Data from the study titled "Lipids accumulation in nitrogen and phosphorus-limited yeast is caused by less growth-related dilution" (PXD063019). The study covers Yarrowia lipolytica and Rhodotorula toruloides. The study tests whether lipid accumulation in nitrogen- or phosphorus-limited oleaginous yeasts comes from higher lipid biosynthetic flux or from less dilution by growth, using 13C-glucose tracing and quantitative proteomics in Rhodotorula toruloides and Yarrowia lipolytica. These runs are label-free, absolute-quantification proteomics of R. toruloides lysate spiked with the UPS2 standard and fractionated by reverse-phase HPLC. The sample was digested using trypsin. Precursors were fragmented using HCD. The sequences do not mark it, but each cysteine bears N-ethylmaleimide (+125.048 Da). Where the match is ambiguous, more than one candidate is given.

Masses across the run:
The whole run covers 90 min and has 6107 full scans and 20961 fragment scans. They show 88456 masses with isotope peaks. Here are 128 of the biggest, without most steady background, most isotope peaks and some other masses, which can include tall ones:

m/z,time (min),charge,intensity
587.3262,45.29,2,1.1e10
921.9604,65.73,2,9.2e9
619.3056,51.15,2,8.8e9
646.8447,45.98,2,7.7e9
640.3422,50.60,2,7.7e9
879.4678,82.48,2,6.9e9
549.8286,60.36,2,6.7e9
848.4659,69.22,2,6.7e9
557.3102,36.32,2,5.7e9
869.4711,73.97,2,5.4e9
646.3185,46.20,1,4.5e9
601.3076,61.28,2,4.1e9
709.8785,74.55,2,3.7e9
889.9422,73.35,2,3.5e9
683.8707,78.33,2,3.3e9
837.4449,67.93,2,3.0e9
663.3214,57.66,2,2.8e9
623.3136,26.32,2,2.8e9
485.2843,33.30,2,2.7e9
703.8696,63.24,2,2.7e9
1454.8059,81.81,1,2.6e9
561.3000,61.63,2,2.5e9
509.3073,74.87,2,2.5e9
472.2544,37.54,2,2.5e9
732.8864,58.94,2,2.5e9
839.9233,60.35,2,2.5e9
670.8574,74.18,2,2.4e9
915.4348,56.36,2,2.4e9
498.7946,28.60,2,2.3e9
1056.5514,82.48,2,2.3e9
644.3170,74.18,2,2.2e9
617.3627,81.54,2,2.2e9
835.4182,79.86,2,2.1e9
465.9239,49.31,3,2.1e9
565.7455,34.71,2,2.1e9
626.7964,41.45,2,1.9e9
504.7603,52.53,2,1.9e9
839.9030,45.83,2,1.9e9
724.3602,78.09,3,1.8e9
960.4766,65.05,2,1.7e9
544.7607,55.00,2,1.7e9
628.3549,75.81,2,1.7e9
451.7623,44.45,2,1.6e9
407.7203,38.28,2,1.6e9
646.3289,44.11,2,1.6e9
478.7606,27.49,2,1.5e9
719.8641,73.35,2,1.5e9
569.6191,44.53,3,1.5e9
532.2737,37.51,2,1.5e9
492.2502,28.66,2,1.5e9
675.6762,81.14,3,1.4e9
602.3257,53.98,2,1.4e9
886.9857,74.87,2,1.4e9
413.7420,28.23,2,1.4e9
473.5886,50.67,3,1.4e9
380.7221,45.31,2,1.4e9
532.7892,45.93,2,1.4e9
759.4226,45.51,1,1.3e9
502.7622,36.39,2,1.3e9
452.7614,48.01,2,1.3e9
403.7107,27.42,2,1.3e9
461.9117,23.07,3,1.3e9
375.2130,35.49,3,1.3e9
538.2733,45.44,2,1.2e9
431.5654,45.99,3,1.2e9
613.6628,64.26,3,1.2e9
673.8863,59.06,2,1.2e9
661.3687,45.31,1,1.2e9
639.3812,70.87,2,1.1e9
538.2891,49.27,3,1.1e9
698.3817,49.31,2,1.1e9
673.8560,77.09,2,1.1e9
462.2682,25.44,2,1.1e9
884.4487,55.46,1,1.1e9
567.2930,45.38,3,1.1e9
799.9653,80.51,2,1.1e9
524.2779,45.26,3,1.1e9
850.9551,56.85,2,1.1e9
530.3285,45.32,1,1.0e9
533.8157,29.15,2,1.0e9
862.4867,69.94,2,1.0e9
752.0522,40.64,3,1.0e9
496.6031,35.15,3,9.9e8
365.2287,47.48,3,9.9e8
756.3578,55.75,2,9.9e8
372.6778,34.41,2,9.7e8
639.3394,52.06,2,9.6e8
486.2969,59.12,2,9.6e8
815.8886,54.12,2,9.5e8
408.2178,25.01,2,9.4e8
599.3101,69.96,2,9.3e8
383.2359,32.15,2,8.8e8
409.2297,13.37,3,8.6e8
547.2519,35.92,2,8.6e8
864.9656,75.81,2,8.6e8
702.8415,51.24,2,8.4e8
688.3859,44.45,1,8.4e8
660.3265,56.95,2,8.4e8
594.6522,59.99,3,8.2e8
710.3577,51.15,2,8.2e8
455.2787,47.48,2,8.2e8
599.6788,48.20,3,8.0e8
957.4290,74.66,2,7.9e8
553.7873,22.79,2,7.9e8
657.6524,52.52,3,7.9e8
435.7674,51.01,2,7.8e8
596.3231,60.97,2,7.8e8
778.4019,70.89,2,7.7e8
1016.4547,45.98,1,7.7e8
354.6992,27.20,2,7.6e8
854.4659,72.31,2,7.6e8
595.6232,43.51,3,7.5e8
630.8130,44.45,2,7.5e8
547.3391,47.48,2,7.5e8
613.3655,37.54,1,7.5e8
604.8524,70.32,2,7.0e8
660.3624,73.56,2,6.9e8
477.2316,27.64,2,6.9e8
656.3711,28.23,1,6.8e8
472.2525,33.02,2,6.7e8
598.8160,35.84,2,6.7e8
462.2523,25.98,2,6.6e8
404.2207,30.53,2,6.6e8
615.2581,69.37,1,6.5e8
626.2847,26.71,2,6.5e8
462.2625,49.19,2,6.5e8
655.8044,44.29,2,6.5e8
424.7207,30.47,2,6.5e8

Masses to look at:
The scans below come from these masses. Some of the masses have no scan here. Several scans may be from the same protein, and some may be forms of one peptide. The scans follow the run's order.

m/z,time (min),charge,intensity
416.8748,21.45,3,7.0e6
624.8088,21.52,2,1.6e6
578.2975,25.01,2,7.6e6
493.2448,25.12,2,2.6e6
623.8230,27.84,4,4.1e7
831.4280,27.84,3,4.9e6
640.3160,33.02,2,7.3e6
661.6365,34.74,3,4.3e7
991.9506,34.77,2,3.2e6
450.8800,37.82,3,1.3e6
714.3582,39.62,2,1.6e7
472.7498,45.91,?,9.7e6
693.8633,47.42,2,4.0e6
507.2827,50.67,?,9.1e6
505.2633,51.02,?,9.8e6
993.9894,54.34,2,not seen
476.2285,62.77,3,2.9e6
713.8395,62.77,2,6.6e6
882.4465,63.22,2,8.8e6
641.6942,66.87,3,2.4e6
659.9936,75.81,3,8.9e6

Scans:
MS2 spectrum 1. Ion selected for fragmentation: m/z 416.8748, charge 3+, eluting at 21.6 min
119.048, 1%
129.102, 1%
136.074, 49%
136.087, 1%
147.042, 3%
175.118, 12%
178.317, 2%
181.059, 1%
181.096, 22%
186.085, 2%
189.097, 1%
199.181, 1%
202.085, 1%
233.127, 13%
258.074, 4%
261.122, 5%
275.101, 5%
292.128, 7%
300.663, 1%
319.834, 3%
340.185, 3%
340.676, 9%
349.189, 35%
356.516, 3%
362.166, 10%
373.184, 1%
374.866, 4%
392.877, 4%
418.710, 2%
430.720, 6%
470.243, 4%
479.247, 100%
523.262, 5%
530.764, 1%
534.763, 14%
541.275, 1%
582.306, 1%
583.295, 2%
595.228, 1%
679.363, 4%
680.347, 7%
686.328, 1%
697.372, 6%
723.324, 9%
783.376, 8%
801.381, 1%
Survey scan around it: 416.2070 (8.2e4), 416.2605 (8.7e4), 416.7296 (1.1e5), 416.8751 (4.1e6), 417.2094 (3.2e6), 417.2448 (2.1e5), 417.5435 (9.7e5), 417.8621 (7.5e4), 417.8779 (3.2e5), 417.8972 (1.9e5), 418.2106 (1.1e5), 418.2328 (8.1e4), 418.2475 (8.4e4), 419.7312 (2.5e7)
Peaks accounted for: 175.118 -> y1; 300.663 -> y5²⁺; 697.372 -> y6; 349.189 -> y6²⁺; 430.720 -> y7²⁺; 479.247 -> y8²⁺; 319.834 -> y8³⁺; 292.128 -> b2; 582.306 -> y5-H2O; 583.295 -> y5-NH3; 679.363 -> y6-H2O; 680.347 -> y6-NH3; 340.185 -> y6-H2O²⁺; 340.676 -> y6-NH3²⁺; 470.243 -> y8-H2O²⁺; 534.763 -> y9-NH3²⁺; 275.101 -> b2-NH3; 233.127 -> int PY-CO; 261.122 -> int PY; 523.262 -> int PPRGD; 136.074 -> imm(Y)
Shortlist: {"YQPYPPRGDR": "99%"}
From: FGENESH: predicted gene_8.281 protein (FGENESH: predicted gene_8.281, A0A0K3CJ92)

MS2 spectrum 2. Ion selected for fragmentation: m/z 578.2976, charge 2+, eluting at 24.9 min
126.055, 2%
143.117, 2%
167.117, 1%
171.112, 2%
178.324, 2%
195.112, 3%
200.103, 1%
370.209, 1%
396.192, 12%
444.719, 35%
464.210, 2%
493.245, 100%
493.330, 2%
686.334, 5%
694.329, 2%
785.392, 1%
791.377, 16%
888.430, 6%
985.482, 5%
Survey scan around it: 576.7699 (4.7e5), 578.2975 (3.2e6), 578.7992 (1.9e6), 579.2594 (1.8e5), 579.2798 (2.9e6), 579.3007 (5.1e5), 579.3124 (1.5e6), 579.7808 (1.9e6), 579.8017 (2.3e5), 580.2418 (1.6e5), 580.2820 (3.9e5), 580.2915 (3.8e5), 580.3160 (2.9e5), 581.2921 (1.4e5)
Peaks accounted for: 694.329 -> y8; 791.377 -> y9; 396.192 -> y9²⁺; 888.430 -> y10; 444.719 -> y10²⁺; 985.482 -> y11; 493.245 -> y11²⁺; 171.112 -> b2; 143.117 -> a2; 167.117 -> int PP-CO; 195.112 -> int PP
Shortlist: {"AVPPPGGGYGGAR": "90%"}
From: FGENESH: predicted gene_8.281 protein (FGENESH: predicted gene_8.281, A0A0K3CJ92)

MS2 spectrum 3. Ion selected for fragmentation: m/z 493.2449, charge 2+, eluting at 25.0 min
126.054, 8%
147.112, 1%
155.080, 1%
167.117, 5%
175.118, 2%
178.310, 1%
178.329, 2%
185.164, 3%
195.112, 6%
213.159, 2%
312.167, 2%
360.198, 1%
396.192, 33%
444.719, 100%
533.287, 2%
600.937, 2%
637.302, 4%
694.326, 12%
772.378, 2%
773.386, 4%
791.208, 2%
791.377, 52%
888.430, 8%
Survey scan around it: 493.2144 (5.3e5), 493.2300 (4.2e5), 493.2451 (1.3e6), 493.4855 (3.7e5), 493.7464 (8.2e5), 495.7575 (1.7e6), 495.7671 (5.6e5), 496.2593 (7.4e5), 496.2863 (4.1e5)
Relative to scan 2, this peptide measures about 170.11 Da lighter. Shared peaks include that scan's y8, y9, y9²⁺, y10 and y10²⁺.
Peaks accounted for: 175.118 -> y1; 360.198 -> y4; 637.302 -> y7; 694.326 -> y8; 791.377 -> y9; 396.192 -> y9²⁺; 888.430 -> y10; 444.719 -> y10²⁺; 195.112 -> b2; 167.117 -> a2; 155.080 -> int PG
Shortlist: {"PPPGGGYGGAR": "99%"}
From: FGENESH: predicted gene_8.281 protein (FGENESH: predicted gene_8.281, A0A0K3CJ92)

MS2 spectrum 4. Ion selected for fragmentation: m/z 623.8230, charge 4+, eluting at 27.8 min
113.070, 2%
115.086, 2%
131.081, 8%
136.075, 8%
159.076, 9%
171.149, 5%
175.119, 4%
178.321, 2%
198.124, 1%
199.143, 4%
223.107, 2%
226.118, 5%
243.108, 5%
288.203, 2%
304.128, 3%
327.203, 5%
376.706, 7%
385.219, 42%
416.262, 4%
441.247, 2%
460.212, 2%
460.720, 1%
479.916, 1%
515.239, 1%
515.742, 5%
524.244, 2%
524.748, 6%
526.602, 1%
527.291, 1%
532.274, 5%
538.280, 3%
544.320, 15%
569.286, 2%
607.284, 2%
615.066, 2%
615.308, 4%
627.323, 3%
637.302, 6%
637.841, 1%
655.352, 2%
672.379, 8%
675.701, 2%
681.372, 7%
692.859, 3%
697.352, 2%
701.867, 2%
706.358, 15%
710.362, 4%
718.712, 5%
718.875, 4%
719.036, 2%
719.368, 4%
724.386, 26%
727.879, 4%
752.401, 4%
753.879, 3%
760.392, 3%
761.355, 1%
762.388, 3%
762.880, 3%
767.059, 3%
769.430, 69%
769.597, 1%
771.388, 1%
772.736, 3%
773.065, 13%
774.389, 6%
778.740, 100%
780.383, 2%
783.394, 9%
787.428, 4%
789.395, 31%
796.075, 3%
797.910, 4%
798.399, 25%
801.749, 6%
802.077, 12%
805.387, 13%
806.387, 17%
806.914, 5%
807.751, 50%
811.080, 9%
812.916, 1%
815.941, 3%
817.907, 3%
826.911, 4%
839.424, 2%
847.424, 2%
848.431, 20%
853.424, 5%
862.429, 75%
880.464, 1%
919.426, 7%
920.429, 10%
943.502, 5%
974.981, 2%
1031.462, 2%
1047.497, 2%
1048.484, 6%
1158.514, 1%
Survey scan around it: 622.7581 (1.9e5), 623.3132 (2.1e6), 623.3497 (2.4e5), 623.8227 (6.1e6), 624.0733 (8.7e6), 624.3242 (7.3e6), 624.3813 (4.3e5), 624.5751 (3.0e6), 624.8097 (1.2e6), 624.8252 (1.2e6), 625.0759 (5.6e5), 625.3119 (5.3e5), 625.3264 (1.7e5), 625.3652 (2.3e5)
Peaks accounted for: 175.119 -> y1; 288.203 -> y2; 416.262 -> y3; 544.320 -> y4; 672.379 -> y5; 769.430 -> y6; 385.219 -> y6²⁺; 787.428 -> y14²⁺; 815.941 -> y15²⁺; 943.502 -> y18²⁺; 681.372 -> y19³⁺; 724.386 -> y20³⁺; 778.740 -> y21³⁺; 807.751 -> y22³⁺; 159.076 -> b2; 607.284 -> b5; 761.355 -> b7; 919.426 -> b9; 460.212 -> b9²⁺; 706.358 -> b14²⁺; 798.399 -> b16²⁺; 862.429 -> b17²⁺; 974.981 -> b19²⁺; 527.291 -> y4-NH3; 655.352 -> y5-NH3; 752.401 -> y6-NH3; 376.706 -> y6-NH3²⁺; 880.464 -> y7-NH3; 304.128 -> b3-H2O; 697.352 -> b14-H2O²⁺; 789.395 -> b16-H2O²⁺; 853.424 -> b17-H2O²⁺; 131.081 -> a2; 198.124 -> int QP-CO; 226.118 -> int QP; 136.075 -> imm(Y)
Shortlist: {"ASYERPGTGPARPAPSQPQQQLR": "99%"}
From: BY PROTMAP: gi|472585391|gb|EMS22945.1| cyclin-dependent protein kinase [Rhodosporidium toruloides NP11] gi|647399498|emb|CDR44325.1| RHTO0S09e02630g1_1 [Rhodosporidium toruloides] (FGENESH: predicted gene_11.236, A0A0K3CJM9)

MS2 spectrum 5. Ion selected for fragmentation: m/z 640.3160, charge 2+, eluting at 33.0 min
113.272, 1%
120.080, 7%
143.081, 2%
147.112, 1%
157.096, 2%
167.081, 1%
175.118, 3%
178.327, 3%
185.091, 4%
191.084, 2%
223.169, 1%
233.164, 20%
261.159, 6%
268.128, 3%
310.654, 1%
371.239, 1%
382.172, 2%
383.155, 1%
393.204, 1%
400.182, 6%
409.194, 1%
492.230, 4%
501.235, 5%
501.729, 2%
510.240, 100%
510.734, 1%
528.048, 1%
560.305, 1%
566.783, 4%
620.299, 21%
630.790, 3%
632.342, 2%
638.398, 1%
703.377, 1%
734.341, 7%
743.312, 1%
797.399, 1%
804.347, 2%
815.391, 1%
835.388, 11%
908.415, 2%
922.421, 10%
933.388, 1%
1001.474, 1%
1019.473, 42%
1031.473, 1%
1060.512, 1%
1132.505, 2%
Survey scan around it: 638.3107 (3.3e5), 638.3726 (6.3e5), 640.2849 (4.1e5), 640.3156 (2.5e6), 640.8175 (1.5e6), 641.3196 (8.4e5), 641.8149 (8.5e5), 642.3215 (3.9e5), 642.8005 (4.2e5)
Peaks accounted for: 175.118 -> y1; 620.299 -> y6; 310.654 -> y6²⁺; 734.341 -> y7; 835.388 -> y8; 922.421 -> y9; 1019.473 -> y10; 510.240 -> y10²⁺; 566.783 -> y11²⁺; 261.159 -> b2; 409.194 -> y8-H2O²⁺; 501.235 -> y10-H2O²⁺; 501.729 -> y10-NH3²⁺; 233.164 -> a2; 157.096 -> int PS-CO; 167.081 -> int PS-H2O; 185.091 -> int PS; 400.182 -> int PSTN; 120.080 -> imm(F)
Shortlist: {"FLPSTNPSSSSR": "99%"}
From: BY PROTMAP: gi|342320602|gb|EGU12541.1| Proteophosphoglycan 5 [Rhodotorula glutinis ATCC 204091] (FGENESH: predicted gene_1.31, A0A0K3C6S8)

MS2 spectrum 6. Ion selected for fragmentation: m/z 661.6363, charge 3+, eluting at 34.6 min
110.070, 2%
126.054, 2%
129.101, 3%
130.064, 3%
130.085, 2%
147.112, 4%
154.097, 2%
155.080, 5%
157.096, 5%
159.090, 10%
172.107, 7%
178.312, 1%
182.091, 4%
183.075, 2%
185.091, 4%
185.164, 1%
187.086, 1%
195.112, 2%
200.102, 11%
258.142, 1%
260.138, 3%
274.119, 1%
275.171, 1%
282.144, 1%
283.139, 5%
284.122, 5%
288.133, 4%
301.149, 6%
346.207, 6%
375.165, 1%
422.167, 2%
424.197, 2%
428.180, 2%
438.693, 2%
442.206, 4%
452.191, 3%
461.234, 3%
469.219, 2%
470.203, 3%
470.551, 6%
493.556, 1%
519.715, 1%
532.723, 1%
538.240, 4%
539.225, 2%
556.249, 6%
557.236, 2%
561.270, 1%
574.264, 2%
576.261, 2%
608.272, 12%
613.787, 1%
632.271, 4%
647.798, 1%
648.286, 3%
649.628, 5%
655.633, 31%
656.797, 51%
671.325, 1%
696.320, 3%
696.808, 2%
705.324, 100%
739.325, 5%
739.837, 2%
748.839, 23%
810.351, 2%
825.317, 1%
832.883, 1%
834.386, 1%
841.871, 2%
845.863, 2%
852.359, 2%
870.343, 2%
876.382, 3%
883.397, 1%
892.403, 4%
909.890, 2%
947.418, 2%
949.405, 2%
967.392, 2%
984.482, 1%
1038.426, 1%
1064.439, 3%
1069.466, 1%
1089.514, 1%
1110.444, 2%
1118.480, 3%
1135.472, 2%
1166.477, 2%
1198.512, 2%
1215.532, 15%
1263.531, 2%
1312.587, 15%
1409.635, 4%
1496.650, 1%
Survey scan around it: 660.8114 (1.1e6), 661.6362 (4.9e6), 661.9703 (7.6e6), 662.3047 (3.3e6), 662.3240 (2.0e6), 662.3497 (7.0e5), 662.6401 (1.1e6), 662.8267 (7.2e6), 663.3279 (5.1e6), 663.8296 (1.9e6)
Peaks accounted for: 147.112 -> y1; 275.171 -> y2; 346.207 -> y3; 461.234 -> y4; 576.261 -> y5; 739.325 -> y6; 876.382 -> y7; 438.693 -> y7²⁺; 947.418 -> y8; 1118.480 -> y10; 1215.532 -> y11; 608.272 -> y11²⁺; 1312.587 -> y12; 656.797 -> y12²⁺; 1409.635 -> y13; 705.324 -> y13²⁺; 748.839 -> y14²⁺; 841.871 -> y15²⁺; 892.403 -> y16²⁺; 200.102 -> b2; 301.149 -> b3; 574.264 -> b5; 129.101 -> y1-H2O; 130.085 -> y1-NH3; 258.142 -> y2-NH3; 1198.512 -> y11-NH3; 647.798 -> y12-H2O²⁺; 648.286 -> y12-NH3²⁺; 696.320 -> y13-H2O²⁺; 696.808 -> y13-NH3²⁺; 739.837 -> y14-H2O²⁺; 832.883 -> y15-H2O²⁺; 883.397 -> y16-H2O²⁺; 182.091 -> b2-H2O; 183.075 -> b2-NH3; 283.139 -> b3-H2O; 284.122 -> b3-NH3; 469.219 -> b4-H2O; 470.203 -> b4-NH3; 556.249 -> b5-H2O; 557.236 -> b5-NH3; 1089.514 -> b11-H2O; 613.787 -> b12-H2O²⁺; 810.351 -> b15-H2O²⁺; 845.863 -> b16-H2O²⁺; 909.890 -> b17-H2O²⁺; 172.107 -> a2; 655.633 -> precursor-H2O³⁺; 155.080 -> int PG; 157.096 -> int SP-CO; 185.091 -> int SP; 195.112 -> int PP; 260.138 -> int TW-CO; 274.119 -> int WS; 282.144 -> int SPP; 288.133 -> int TW; 375.165 -> int TWS; 110.070 -> imm(H); 159.090 -> imm(W)
Shortlist: {"QATWSPPPGNAHYDDAQK": "99%"}
From: FGENESH: predicted gene_10.64 protein (FGENESH: predicted gene_10.64, A0A0K3CQA6)

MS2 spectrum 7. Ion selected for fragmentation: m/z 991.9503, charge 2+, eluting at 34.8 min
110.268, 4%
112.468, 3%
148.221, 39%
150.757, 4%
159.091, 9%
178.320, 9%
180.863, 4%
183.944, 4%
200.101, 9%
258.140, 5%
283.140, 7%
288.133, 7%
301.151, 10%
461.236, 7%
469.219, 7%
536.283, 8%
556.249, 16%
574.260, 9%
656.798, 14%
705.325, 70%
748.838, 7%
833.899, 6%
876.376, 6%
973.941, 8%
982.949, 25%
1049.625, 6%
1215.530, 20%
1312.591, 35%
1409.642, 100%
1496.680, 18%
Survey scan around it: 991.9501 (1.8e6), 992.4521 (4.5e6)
Same neutral mass as scan 6, at another charge and at about the same time. Recurring here: scan 6's y4, y7, y11, y12, y12²⁺, y13, y13²⁺ and y14²⁺.
Peaks accounted for: 461.236 -> y4; 876.376 -> y7; 1215.530 -> y11; 1312.591 -> y12; 656.798 -> y12²⁺; 1409.642 -> y13; 705.325 -> y13²⁺; 1496.680 -> y14; 748.838 -> y14²⁺; 200.101 -> b2; 301.151 -> b3; 574.260 -> b5; 283.140 -> b3-H2O; 469.219 -> b4-H2O; 556.249 -> b5-H2O; 982.949 -> precursor-H2O²⁺; 288.133 -> int TW; 159.091 -> imm(W)
Shortlist: {"QATWSPPPGNAHYDDAQK": "90%"}
From: FGENESH: predicted gene_10.64 protein (FGENESH: predicted gene_10.64, A0A0K3CQA6)

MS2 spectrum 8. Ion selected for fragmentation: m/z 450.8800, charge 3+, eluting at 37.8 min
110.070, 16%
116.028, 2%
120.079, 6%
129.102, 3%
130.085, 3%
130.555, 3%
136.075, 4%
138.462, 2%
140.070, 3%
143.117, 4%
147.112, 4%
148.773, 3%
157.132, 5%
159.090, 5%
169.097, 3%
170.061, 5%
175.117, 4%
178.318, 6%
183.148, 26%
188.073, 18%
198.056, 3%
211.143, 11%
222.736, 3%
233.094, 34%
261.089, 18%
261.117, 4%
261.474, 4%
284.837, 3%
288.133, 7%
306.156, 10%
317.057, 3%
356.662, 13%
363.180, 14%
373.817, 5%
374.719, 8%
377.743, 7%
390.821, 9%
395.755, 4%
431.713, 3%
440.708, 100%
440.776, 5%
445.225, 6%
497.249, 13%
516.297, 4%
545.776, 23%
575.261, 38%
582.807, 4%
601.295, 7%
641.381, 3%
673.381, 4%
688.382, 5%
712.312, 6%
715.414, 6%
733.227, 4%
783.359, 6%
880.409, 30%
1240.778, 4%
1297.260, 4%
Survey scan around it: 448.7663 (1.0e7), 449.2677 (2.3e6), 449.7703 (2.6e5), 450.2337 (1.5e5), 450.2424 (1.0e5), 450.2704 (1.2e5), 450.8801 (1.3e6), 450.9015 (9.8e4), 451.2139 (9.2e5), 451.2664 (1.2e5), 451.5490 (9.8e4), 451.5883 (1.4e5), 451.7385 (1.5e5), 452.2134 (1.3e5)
Peaks accounted for: 175.117 -> y1; 306.156 -> y2; 363.180 -> y3; 575.261 -> y5; 288.133 -> y5²⁺; 712.312 -> y6; 356.662 -> y6²⁺; 783.359 -> y7; 880.409 -> y8; 440.708 -> y8²⁺; 497.249 -> y9²⁺; 545.776 -> y10²⁺; 261.089 -> b2; 601.295 -> y11-H2O²⁺; 233.094 -> a2; 169.097 -> int PA; 183.148 -> int PL-CO; 211.143 -> int PL; 110.070 -> imm(H)
Shortlist: {"MEPLPAHPN[+0.9840]GMR": "98%"}
From: RHTO0S13e04324g1_1 (RHTO0S_13e04324g, A0A061BAL6)

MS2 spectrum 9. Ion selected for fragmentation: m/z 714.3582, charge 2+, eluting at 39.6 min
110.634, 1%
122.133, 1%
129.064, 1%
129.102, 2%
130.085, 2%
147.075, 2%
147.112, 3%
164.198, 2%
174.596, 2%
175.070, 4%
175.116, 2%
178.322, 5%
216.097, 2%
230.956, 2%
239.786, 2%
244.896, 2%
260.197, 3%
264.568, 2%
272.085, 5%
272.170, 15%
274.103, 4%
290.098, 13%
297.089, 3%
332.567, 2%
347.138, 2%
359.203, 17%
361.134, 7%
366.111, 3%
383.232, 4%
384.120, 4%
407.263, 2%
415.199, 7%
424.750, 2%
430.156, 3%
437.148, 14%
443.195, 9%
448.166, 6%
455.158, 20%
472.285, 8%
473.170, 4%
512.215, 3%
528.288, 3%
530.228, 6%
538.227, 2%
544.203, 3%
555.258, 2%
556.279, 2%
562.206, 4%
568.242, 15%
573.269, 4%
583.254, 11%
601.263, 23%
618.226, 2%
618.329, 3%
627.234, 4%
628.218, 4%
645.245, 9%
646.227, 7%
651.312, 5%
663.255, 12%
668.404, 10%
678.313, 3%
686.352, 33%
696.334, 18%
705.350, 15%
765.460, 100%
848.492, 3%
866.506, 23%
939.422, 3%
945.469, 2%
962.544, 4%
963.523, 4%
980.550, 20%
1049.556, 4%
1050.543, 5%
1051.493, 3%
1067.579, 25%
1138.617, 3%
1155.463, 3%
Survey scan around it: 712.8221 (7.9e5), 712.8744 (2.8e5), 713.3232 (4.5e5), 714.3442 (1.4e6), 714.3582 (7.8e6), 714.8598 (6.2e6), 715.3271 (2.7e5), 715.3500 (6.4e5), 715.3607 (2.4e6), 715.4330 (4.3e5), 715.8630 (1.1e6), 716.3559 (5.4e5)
Peaks accounted for: 175.116 -> y1; 272.170 -> y2; 359.203 -> y3; 472.285 -> y4; 668.404 -> y6; 765.460 -> y7; 383.232 -> y7²⁺; 866.506 -> y8; 980.550 -> y9; 1067.579 -> y10; 1138.617 -> y11; 175.070 -> b2; 290.098 -> b3; 361.134 -> b4; 448.166 -> b5; 562.206 -> b6; 663.255 -> b7; 848.492 -> y8-H2O; 424.750 -> y8-H2O²⁺; 962.544 -> y9-H2O; 963.523 -> y9-NH3; 1049.556 -> y10-H2O; 1050.543 -> y10-NH3; 618.329 -> y12-H2O²⁺; 272.085 -> b3-H2O; 430.156 -> b5-H2O; 544.203 -> b6-H2O; 645.245 -> b7-H2O; 646.227 -> b7-NH3; 1051.493 -> b11-H2O; 147.075 -> a2; 705.350 -> precursor-H2O²⁺; 216.097 -> int NT; 274.103 -> int SDA; 407.263 -> int PPVL
Shortlist: {"SSDASNTPPVLSPR": "99%"}
From: Alpha/Beta hydrolase fold (FGENESH: predicted gene_1.489, A0A0K3C726)

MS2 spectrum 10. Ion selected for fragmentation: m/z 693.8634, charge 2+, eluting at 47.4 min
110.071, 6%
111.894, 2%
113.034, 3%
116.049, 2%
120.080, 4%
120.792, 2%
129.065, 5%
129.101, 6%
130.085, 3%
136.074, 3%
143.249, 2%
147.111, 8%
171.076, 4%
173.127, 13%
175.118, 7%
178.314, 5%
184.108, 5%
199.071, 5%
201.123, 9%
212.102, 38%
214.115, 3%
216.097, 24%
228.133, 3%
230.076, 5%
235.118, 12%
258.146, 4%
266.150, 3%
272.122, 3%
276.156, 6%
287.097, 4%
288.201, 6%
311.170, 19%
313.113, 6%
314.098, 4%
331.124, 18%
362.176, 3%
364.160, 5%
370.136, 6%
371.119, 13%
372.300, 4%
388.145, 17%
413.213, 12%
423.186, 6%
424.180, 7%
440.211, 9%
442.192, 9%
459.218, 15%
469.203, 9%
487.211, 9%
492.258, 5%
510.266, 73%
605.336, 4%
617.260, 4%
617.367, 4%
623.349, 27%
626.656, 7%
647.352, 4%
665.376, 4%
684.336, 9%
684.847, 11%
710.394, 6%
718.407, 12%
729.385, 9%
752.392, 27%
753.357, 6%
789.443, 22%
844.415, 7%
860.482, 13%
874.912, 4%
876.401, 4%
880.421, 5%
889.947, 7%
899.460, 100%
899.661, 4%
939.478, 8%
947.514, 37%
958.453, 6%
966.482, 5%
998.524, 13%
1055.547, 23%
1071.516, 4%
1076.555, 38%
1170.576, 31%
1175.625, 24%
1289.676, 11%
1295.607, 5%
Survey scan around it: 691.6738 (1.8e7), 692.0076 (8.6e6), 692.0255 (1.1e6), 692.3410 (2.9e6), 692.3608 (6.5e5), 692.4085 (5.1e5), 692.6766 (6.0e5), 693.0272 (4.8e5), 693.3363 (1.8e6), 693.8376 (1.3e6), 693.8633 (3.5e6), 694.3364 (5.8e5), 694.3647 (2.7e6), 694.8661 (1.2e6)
Peaks accounted for: 175.118 -> y1; 288.201 -> y2; 718.407 -> y6; 789.443 -> y7; 860.482 -> y8; 947.514 -> y9; 1076.555 -> y10; 1175.625 -> y11; 1289.676 -> y12; 212.102 -> b2; 311.170 -> b3; 440.211 -> b4; 423.186 -> b4-NH3; 184.108 -> a2
Shortlist: {"PNVESAATTVELR": "99%"}
From: BY PROTMAP: gi|472583522|gb|EMS21155.1| TGF beta receptor associated protein [Rhodosporidium toruloides NP11] gi|647396884|emb|CDR39543.1| RHTO0S04e06238g1_1 [Rhodosporidium toruloides] (FGENESH: predicted gene_1.260, A0A0K3C490)

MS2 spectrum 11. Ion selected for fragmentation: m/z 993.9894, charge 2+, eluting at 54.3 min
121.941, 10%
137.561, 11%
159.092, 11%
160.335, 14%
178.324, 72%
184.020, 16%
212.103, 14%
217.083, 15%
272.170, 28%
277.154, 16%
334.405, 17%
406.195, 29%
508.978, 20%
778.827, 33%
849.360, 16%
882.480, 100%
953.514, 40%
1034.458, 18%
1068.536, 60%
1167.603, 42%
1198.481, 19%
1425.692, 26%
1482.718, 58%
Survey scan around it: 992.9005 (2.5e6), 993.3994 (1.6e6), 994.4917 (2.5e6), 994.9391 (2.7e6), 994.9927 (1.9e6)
Peaks accounted for: 272.170 -> y2; 882.480 -> y10; 953.514 -> y11; 1068.536 -> y12; 1167.603 -> y13; 1425.692 -> y15; 1482.718 -> y16; 277.154 -> b2; 406.195 -> b3; 1034.458 -> b9
Shortlist: {"LYEVGEEVDAPAGAGVASPR": "90%"}
From: BY PROTMAP: gi|472583522|gb|EMS21155.1| TGF beta receptor associated protein [Rhodosporidium toruloides NP11] gi|647396884|emb|CDR39543.1| RHTO0S04e06238g1_1 [Rhodosporidium toruloides] (FGENESH: predicted gene_1.260, A0A0K3C490)

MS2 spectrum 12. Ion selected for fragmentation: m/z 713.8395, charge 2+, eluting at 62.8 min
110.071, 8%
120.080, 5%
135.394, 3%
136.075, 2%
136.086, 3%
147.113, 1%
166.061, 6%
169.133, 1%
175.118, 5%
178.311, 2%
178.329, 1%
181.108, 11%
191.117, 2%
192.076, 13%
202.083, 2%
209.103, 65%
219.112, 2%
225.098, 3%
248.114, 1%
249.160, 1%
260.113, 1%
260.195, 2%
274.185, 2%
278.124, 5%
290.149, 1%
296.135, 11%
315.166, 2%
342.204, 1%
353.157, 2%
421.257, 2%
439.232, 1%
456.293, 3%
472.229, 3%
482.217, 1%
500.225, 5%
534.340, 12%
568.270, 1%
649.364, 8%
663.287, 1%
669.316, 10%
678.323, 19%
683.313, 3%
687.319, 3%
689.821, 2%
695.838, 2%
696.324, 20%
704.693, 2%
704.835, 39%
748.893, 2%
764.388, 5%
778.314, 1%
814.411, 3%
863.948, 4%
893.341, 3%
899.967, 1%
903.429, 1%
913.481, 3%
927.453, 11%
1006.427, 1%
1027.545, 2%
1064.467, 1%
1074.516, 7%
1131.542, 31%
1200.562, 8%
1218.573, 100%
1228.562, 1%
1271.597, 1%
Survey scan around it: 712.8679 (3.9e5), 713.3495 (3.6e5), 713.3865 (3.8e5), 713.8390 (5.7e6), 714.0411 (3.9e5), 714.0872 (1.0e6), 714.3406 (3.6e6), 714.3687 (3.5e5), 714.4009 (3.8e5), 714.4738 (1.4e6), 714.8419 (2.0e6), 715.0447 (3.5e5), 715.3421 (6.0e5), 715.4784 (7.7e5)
Peaks accounted for: 175.118 -> y1; 274.185 -> y2; 421.257 -> y3; 534.340 -> y4; 649.364 -> y5; 764.388 -> y6; 927.453 -> y7; 1074.516 -> y8; 1131.542 -> y9; 1218.573 -> y10; 678.323 -> y11²⁺; 209.103 -> b2; 296.135 -> b3; 353.157 -> b4; 500.225 -> b5; 663.287 -> b6; 778.314 -> b7; 893.341 -> b8; 1006.427 -> b9; 1200.562 -> y10-H2O; 669.316 -> y11-H2O²⁺; 278.124 -> b3-H2O; 482.217 -> b5-H2O; 181.108 -> a2; 472.229 -> a5; 704.835 -> precursor-H2O²⁺; 225.098 -> int HS; 110.071 -> imm(H); 120.080 -> imm(F); 136.075 -> imm(Y)
Shortlist: {"AHSGFYDDLFVR": "99%"}
From: FGENESH: predicted gene_10.64 protein (FGENESH: predicted gene_10.64, A0A0K3CQA6)

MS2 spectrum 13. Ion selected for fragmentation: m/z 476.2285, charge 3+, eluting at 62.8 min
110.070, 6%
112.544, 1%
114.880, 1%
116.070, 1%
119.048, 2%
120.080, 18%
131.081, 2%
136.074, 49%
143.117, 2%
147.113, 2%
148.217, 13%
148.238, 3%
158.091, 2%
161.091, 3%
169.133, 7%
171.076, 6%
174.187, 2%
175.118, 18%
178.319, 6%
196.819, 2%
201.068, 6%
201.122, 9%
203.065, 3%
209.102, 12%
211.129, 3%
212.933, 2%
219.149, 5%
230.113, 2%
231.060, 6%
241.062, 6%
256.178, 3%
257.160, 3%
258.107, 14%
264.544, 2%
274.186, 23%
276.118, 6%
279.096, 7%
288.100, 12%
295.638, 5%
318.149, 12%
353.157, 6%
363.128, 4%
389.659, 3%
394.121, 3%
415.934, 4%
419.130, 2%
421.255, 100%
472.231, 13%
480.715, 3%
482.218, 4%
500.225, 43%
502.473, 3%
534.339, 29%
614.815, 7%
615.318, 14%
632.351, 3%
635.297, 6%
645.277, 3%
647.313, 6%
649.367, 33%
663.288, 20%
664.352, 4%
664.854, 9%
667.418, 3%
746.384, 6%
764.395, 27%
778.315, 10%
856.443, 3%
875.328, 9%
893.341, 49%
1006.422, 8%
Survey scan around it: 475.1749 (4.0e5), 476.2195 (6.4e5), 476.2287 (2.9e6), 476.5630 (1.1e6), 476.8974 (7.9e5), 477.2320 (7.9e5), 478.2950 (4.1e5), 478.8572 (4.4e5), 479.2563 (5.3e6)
The same neutral mass as scan 12, at another charge and at about the same time. The peaks in common include scan 12's b8, b9, y1, y2, y3, y4, y5 and y6.
Peaks accounted for: 175.118 -> y1; 274.186 -> y2; 421.255 -> y3; 211.129 -> y3²⁺; 534.339 -> y4; 649.367 -> y5; 764.395 -> y6; 209.102 -> b2; 353.157 -> b4; 500.225 -> b5; 663.288 -> b6; 778.315 -> b7; 389.659 -> b7²⁺; 893.341 -> b8; 1006.422 -> b9; 158.091 -> y1-NH3; 256.178 -> y2-H2O; 257.160 -> y2-NH3; 746.384 -> y6-H2O; 482.218 -> b5-H2O; 645.277 -> b6-H2O; 875.328 -> b8-H2O; 472.231 -> a5; 635.297 -> a6; 203.065 -> int DD-CO; 231.060 -> int DD; 279.096 -> int YD; 394.121 -> int YDD; 110.070 -> imm(H); 120.080 -> imm(F); 136.074 -> imm(Y)
Shortlist: {"AHSGFYDDLFVR": "99%"}
From: FGENESH: predicted gene_10.64 protein (FGENESH: predicted gene_10.64, A0A0K3CQA6)

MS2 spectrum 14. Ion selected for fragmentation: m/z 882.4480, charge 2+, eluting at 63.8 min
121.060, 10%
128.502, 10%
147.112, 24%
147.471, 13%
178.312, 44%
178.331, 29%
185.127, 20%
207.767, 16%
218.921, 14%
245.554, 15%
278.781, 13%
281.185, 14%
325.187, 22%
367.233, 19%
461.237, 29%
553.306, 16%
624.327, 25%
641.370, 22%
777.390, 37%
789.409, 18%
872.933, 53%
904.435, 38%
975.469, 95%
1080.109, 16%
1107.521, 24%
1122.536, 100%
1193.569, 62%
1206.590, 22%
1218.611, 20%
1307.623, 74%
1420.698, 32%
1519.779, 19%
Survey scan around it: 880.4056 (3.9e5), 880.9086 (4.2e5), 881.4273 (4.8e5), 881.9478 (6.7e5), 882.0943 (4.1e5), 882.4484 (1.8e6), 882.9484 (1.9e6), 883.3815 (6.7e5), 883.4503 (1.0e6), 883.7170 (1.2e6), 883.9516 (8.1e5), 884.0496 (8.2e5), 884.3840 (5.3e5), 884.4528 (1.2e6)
Peaks accounted for: 147.112 -> y1; 461.237 -> y4; 789.409 -> y7; 904.435 -> y8; 975.469 -> y9; 1122.536 -> y10; 1193.569 -> y11; 1307.623 -> y12; 1420.698 -> y13; 185.127 -> b2; 325.187 -> b4-H2O; 624.327 -> b7-NH3; 872.933 -> precursor-H2O²⁺
Shortlist: {"LAASLNAFADQTVQDAK at M+1": "99%"}
From: FGENESH: predicted gene_10.64 protein (FGENESH: predicted gene_10.64, A0A0K3CQA6)

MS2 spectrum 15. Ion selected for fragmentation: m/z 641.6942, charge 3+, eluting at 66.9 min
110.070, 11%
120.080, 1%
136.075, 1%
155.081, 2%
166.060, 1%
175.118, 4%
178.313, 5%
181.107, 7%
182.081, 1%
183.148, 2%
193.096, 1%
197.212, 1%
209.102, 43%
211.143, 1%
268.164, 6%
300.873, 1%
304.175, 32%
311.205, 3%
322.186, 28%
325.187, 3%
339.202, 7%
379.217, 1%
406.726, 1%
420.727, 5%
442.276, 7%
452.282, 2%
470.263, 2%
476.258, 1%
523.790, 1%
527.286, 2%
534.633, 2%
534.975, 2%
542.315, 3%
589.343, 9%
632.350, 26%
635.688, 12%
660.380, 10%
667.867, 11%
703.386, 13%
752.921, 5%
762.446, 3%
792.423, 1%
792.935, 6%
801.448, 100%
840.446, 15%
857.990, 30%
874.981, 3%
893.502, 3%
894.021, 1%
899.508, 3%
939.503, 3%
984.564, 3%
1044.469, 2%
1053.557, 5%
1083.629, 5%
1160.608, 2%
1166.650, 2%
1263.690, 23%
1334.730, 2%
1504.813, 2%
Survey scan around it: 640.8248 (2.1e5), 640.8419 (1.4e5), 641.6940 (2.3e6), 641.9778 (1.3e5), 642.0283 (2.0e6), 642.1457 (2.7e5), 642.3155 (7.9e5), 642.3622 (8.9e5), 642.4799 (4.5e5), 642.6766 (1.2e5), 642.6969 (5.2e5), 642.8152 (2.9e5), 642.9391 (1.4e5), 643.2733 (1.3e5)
Peaks accounted for: 175.118 -> y1; 442.276 -> y4; 703.386 -> y6; 840.446 -> y7; 420.727 -> y7²⁺; 939.503 -> y8; 470.263 -> y8²⁺; 1053.557 -> y9; 527.286 -> y9²⁺; 1166.650 -> y10; 1263.690 -> y11; 632.350 -> y11²⁺; 752.921 -> y14²⁺; 801.448 -> y15²⁺; 534.633 -> y15³⁺; 857.990 -> y16²⁺; 893.502 -> y17²⁺; 209.102 -> b2; 322.186 -> b3; 476.258 -> b5; 589.343 -> b6; 660.380 -> b7; 379.217 -> b8²⁺; 984.564 -> b10; 1083.629 -> b11; 542.315 -> b11²⁺; 1334.730 -> b13; 667.867 -> b13²⁺; 874.981 -> b17²⁺; 792.935 -> y15-NH3²⁺; 304.175 -> b3-H2O; 181.107 -> a2; 635.688 -> precursor-H2O³⁺; 155.081 -> int PG; 183.148 -> int LP-CO; 211.143 -> int LP; 268.164 -> int LPG; 325.187 -> int PLN; 339.202 -> int ALPG; 110.070 -> imm(H); 120.080 -> imm(F)
Shortlist: {"HALPGLAPLNVHNFPAVR": "99%"}
From: BY PROTMAP: gi|472583522|gb|EMS21155.1| TGF beta receptor associated protein [Rhodosporidium toruloides NP11] gi|647396884|emb|CDR39543.1| RHTO0S04e06238g1_1 [Rhodosporidium toruloides] (FGENESH: predicted gene_1.260, A0A0K3C490)

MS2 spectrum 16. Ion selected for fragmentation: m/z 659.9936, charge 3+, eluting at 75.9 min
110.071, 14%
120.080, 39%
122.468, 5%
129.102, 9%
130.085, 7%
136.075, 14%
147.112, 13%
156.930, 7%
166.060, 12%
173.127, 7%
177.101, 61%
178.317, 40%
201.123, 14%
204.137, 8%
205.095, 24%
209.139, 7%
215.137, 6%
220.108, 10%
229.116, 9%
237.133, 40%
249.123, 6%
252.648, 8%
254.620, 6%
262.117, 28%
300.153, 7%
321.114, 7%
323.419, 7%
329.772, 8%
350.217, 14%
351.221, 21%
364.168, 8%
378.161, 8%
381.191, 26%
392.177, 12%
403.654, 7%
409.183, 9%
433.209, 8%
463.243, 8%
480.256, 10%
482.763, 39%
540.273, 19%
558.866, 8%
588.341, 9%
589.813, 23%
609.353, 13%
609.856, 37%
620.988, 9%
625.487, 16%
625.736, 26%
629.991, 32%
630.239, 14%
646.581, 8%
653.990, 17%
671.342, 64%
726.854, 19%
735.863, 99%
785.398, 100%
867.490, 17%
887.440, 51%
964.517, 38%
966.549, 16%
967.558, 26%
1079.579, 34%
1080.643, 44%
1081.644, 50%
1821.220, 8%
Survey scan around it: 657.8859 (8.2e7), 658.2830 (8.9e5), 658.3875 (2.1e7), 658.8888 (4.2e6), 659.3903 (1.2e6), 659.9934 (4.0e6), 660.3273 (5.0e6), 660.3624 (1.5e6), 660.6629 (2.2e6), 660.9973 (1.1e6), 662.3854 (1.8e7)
Peaks accounted for: 147.112 -> y1; 588.341 -> y6; 964.517 -> y10; 482.763 -> y10²⁺; 540.273 -> y11²⁺; 589.813 -> y12²⁺; 671.342 -> y13²⁺; 735.863 -> y14²⁺; 785.398 -> y15²⁺; 887.440 -> y17²⁺; 205.095 -> b2; 262.117 -> b3; 409.183 -> b4; 129.102 -> y1-H2O; 130.085 -> y1-NH3; 201.123 -> y2-NH3; 726.854 -> y14-H2O²⁺; 177.101 -> a2; 381.191 -> a4; 653.990 -> precursor-H2O³⁺; 229.116 -> int VE; 300.153 -> int EAV; 378.161 -> int YVD; 392.177 -> int VEY; 433.209 -> int GFVE; 110.071 -> imm(H); 120.080 -> imm(F); 136.075 -> imm(Y)
Shortlist: {"GFGFVEYVDPAHAAEAVAK": "99%"}
From: FGENESH: predicted gene_8.281 protein (FGENESH: predicted gene_8.281, A0A0K3CJ92)

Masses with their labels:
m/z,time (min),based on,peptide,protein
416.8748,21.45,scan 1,YQPYPPRGDR,FGENESH: predicted gene_8.281 protein (A0A0K3CJ92)
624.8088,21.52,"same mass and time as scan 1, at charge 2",YQPYPPRGDR,FGENESH: predicted gene_8.281 protein (A0A0K3CJ92)
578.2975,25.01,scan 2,AVPPPGGGYGGAR,FGENESH: predicted gene_8.281 protein (A0A0K3CJ92)
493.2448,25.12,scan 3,PPPGGGYGGAR,FGENESH: predicted gene_8.281 protein (A0A0K3CJ92)
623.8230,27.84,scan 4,ASYERPGTGPARPAPSQPQQQLR,BY PROTMAP: gi|472585391|gb|EMS22945.1| cyclin-dependent protein kinase [Rhodosporidium toruloides NP11] gi|647399498|emb|CDR44325.1| RHTO0S09e02630g1_1 [Rhodosporidium toruloides] (A0A0K3CJM9)
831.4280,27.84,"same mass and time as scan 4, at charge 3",ASYERPGTGPARPAPSQPQQQLR,BY PROTMAP: gi|472585391|gb|EMS22945.1| cyclin-dependent protein kinase [Rhodosporidium toruloides NP11] gi|647399498|emb|CDR44325.1| RHTO0S09e02630g1_1 [Rhodosporidium toruloides] (A0A0K3CJM9)
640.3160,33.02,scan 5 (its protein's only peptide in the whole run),FLPSTNPSSSSR,BY PROTMAP: gi|342320602|gb|EGU12541.1| Proteophosphoglycan 5 [Rhodotorula glutinis ATCC 204091] (A0A0K3C6S8) (rests on one peptide)
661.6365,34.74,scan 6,QATWSPPPGNAHYDDAQK,FGENESH: predicted gene_10.64 protein (A0A0K3CQA6)
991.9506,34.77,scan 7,QATWSPPPGNAHYDDAQK,FGENESH: predicted gene_10.64 protein (A0A0K3CQA6)
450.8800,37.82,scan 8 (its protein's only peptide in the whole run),MEPLPAHPN[+0.9840]GMR,RHTO0S13e04324g1_1 (A0A061BAL6) (rests on one peptide)
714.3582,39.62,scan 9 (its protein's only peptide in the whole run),SSDASNTPPVLSPR,Alpha/Beta hydrolase fold (A0A0K3C726) (rests on one peptide)
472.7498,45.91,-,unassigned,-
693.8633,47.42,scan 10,PNVESAATTVELR,BY PROTMAP: gi|472583522|gb|EMS21155.1| TGF beta receptor associated protein [Rhodosporidium toruloides NP11] gi|647396884|emb|CDR39543.1| RHTO0S04e06238g1_1 [Rhodosporidium toruloides] (A0A0K3C490)
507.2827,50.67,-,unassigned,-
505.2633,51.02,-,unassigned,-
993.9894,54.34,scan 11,LYEVGEEVDAPAGAGVASPR,BY PROTMAP: gi|472583522|gb|EMS21155.1| TGF beta receptor associated protein [Rhodosporidium toruloides NP11] gi|647396884|emb|CDR39543.1| RHTO0S04e06238g1_1 [Rhodosporidium toruloides] (A0A0K3C490)
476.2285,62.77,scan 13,AHSGFYDDLFVR,FGENESH: predicted gene_10.64 protein (A0A0K3CQA6)
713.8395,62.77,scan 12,AHSGFYDDLFVR,FGENESH: predicted gene_10.64 protein (A0A0K3CQA6)
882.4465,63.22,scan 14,LAASLNAFADQTVQDAK at M+1,FGENESH: predicted gene_10.64 protein (A0A0K3CQA6)
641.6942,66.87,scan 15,HALPGLAPLNVHNFPAVR,BY PROTMAP: gi|472583522|gb|EMS21155.1| TGF beta receptor associated protein [Rhodosporidium toruloides NP11] gi|647396884|emb|CDR39543.1| RHTO0S04e06238g1_1 [Rhodosporidium toruloides] (A0A0K3C490)
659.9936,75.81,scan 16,GFGFVEYVDPAHAAEAVAK,FGENESH: predicted gene_8.281 protein (A0A0K3CJ92)

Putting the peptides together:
- Scans 1, 2, 3 and 16: 4 peptides of FGENESH: predicted gene_8.281 protein (FGENESH: predicted gene_8.281, A0A0K3CJ92). These scans cover residues 143-161, 405-414 and 469-481 of its 496 residues.
- Scans 6, 7, 12, 13 and 14: 3 peptides of FGENESH: predicted gene_10.64 protein (FGENESH: predicted gene_10.64, A0A0K3CQA6). These scans cover residues 36-53, 715-726 and 981-997 of its 1029 residues.
- Scans 10, 11 and 15: 3 peptides of BY PROTMAP: gi|472583522|gb|EMS21155.1| TGF beta receptor associated protein [Rhodosporidium toruloides NP11] gi|647396884|emb|CDR39543.1| RHTO0S04e06238g1_1 [Rhodosporidium toruloides] (FGENESH: predicted gene_1.260, A0A0K3C490). These scans cover residues 116-135, 193-210 and 596-608 of its 1148 residues.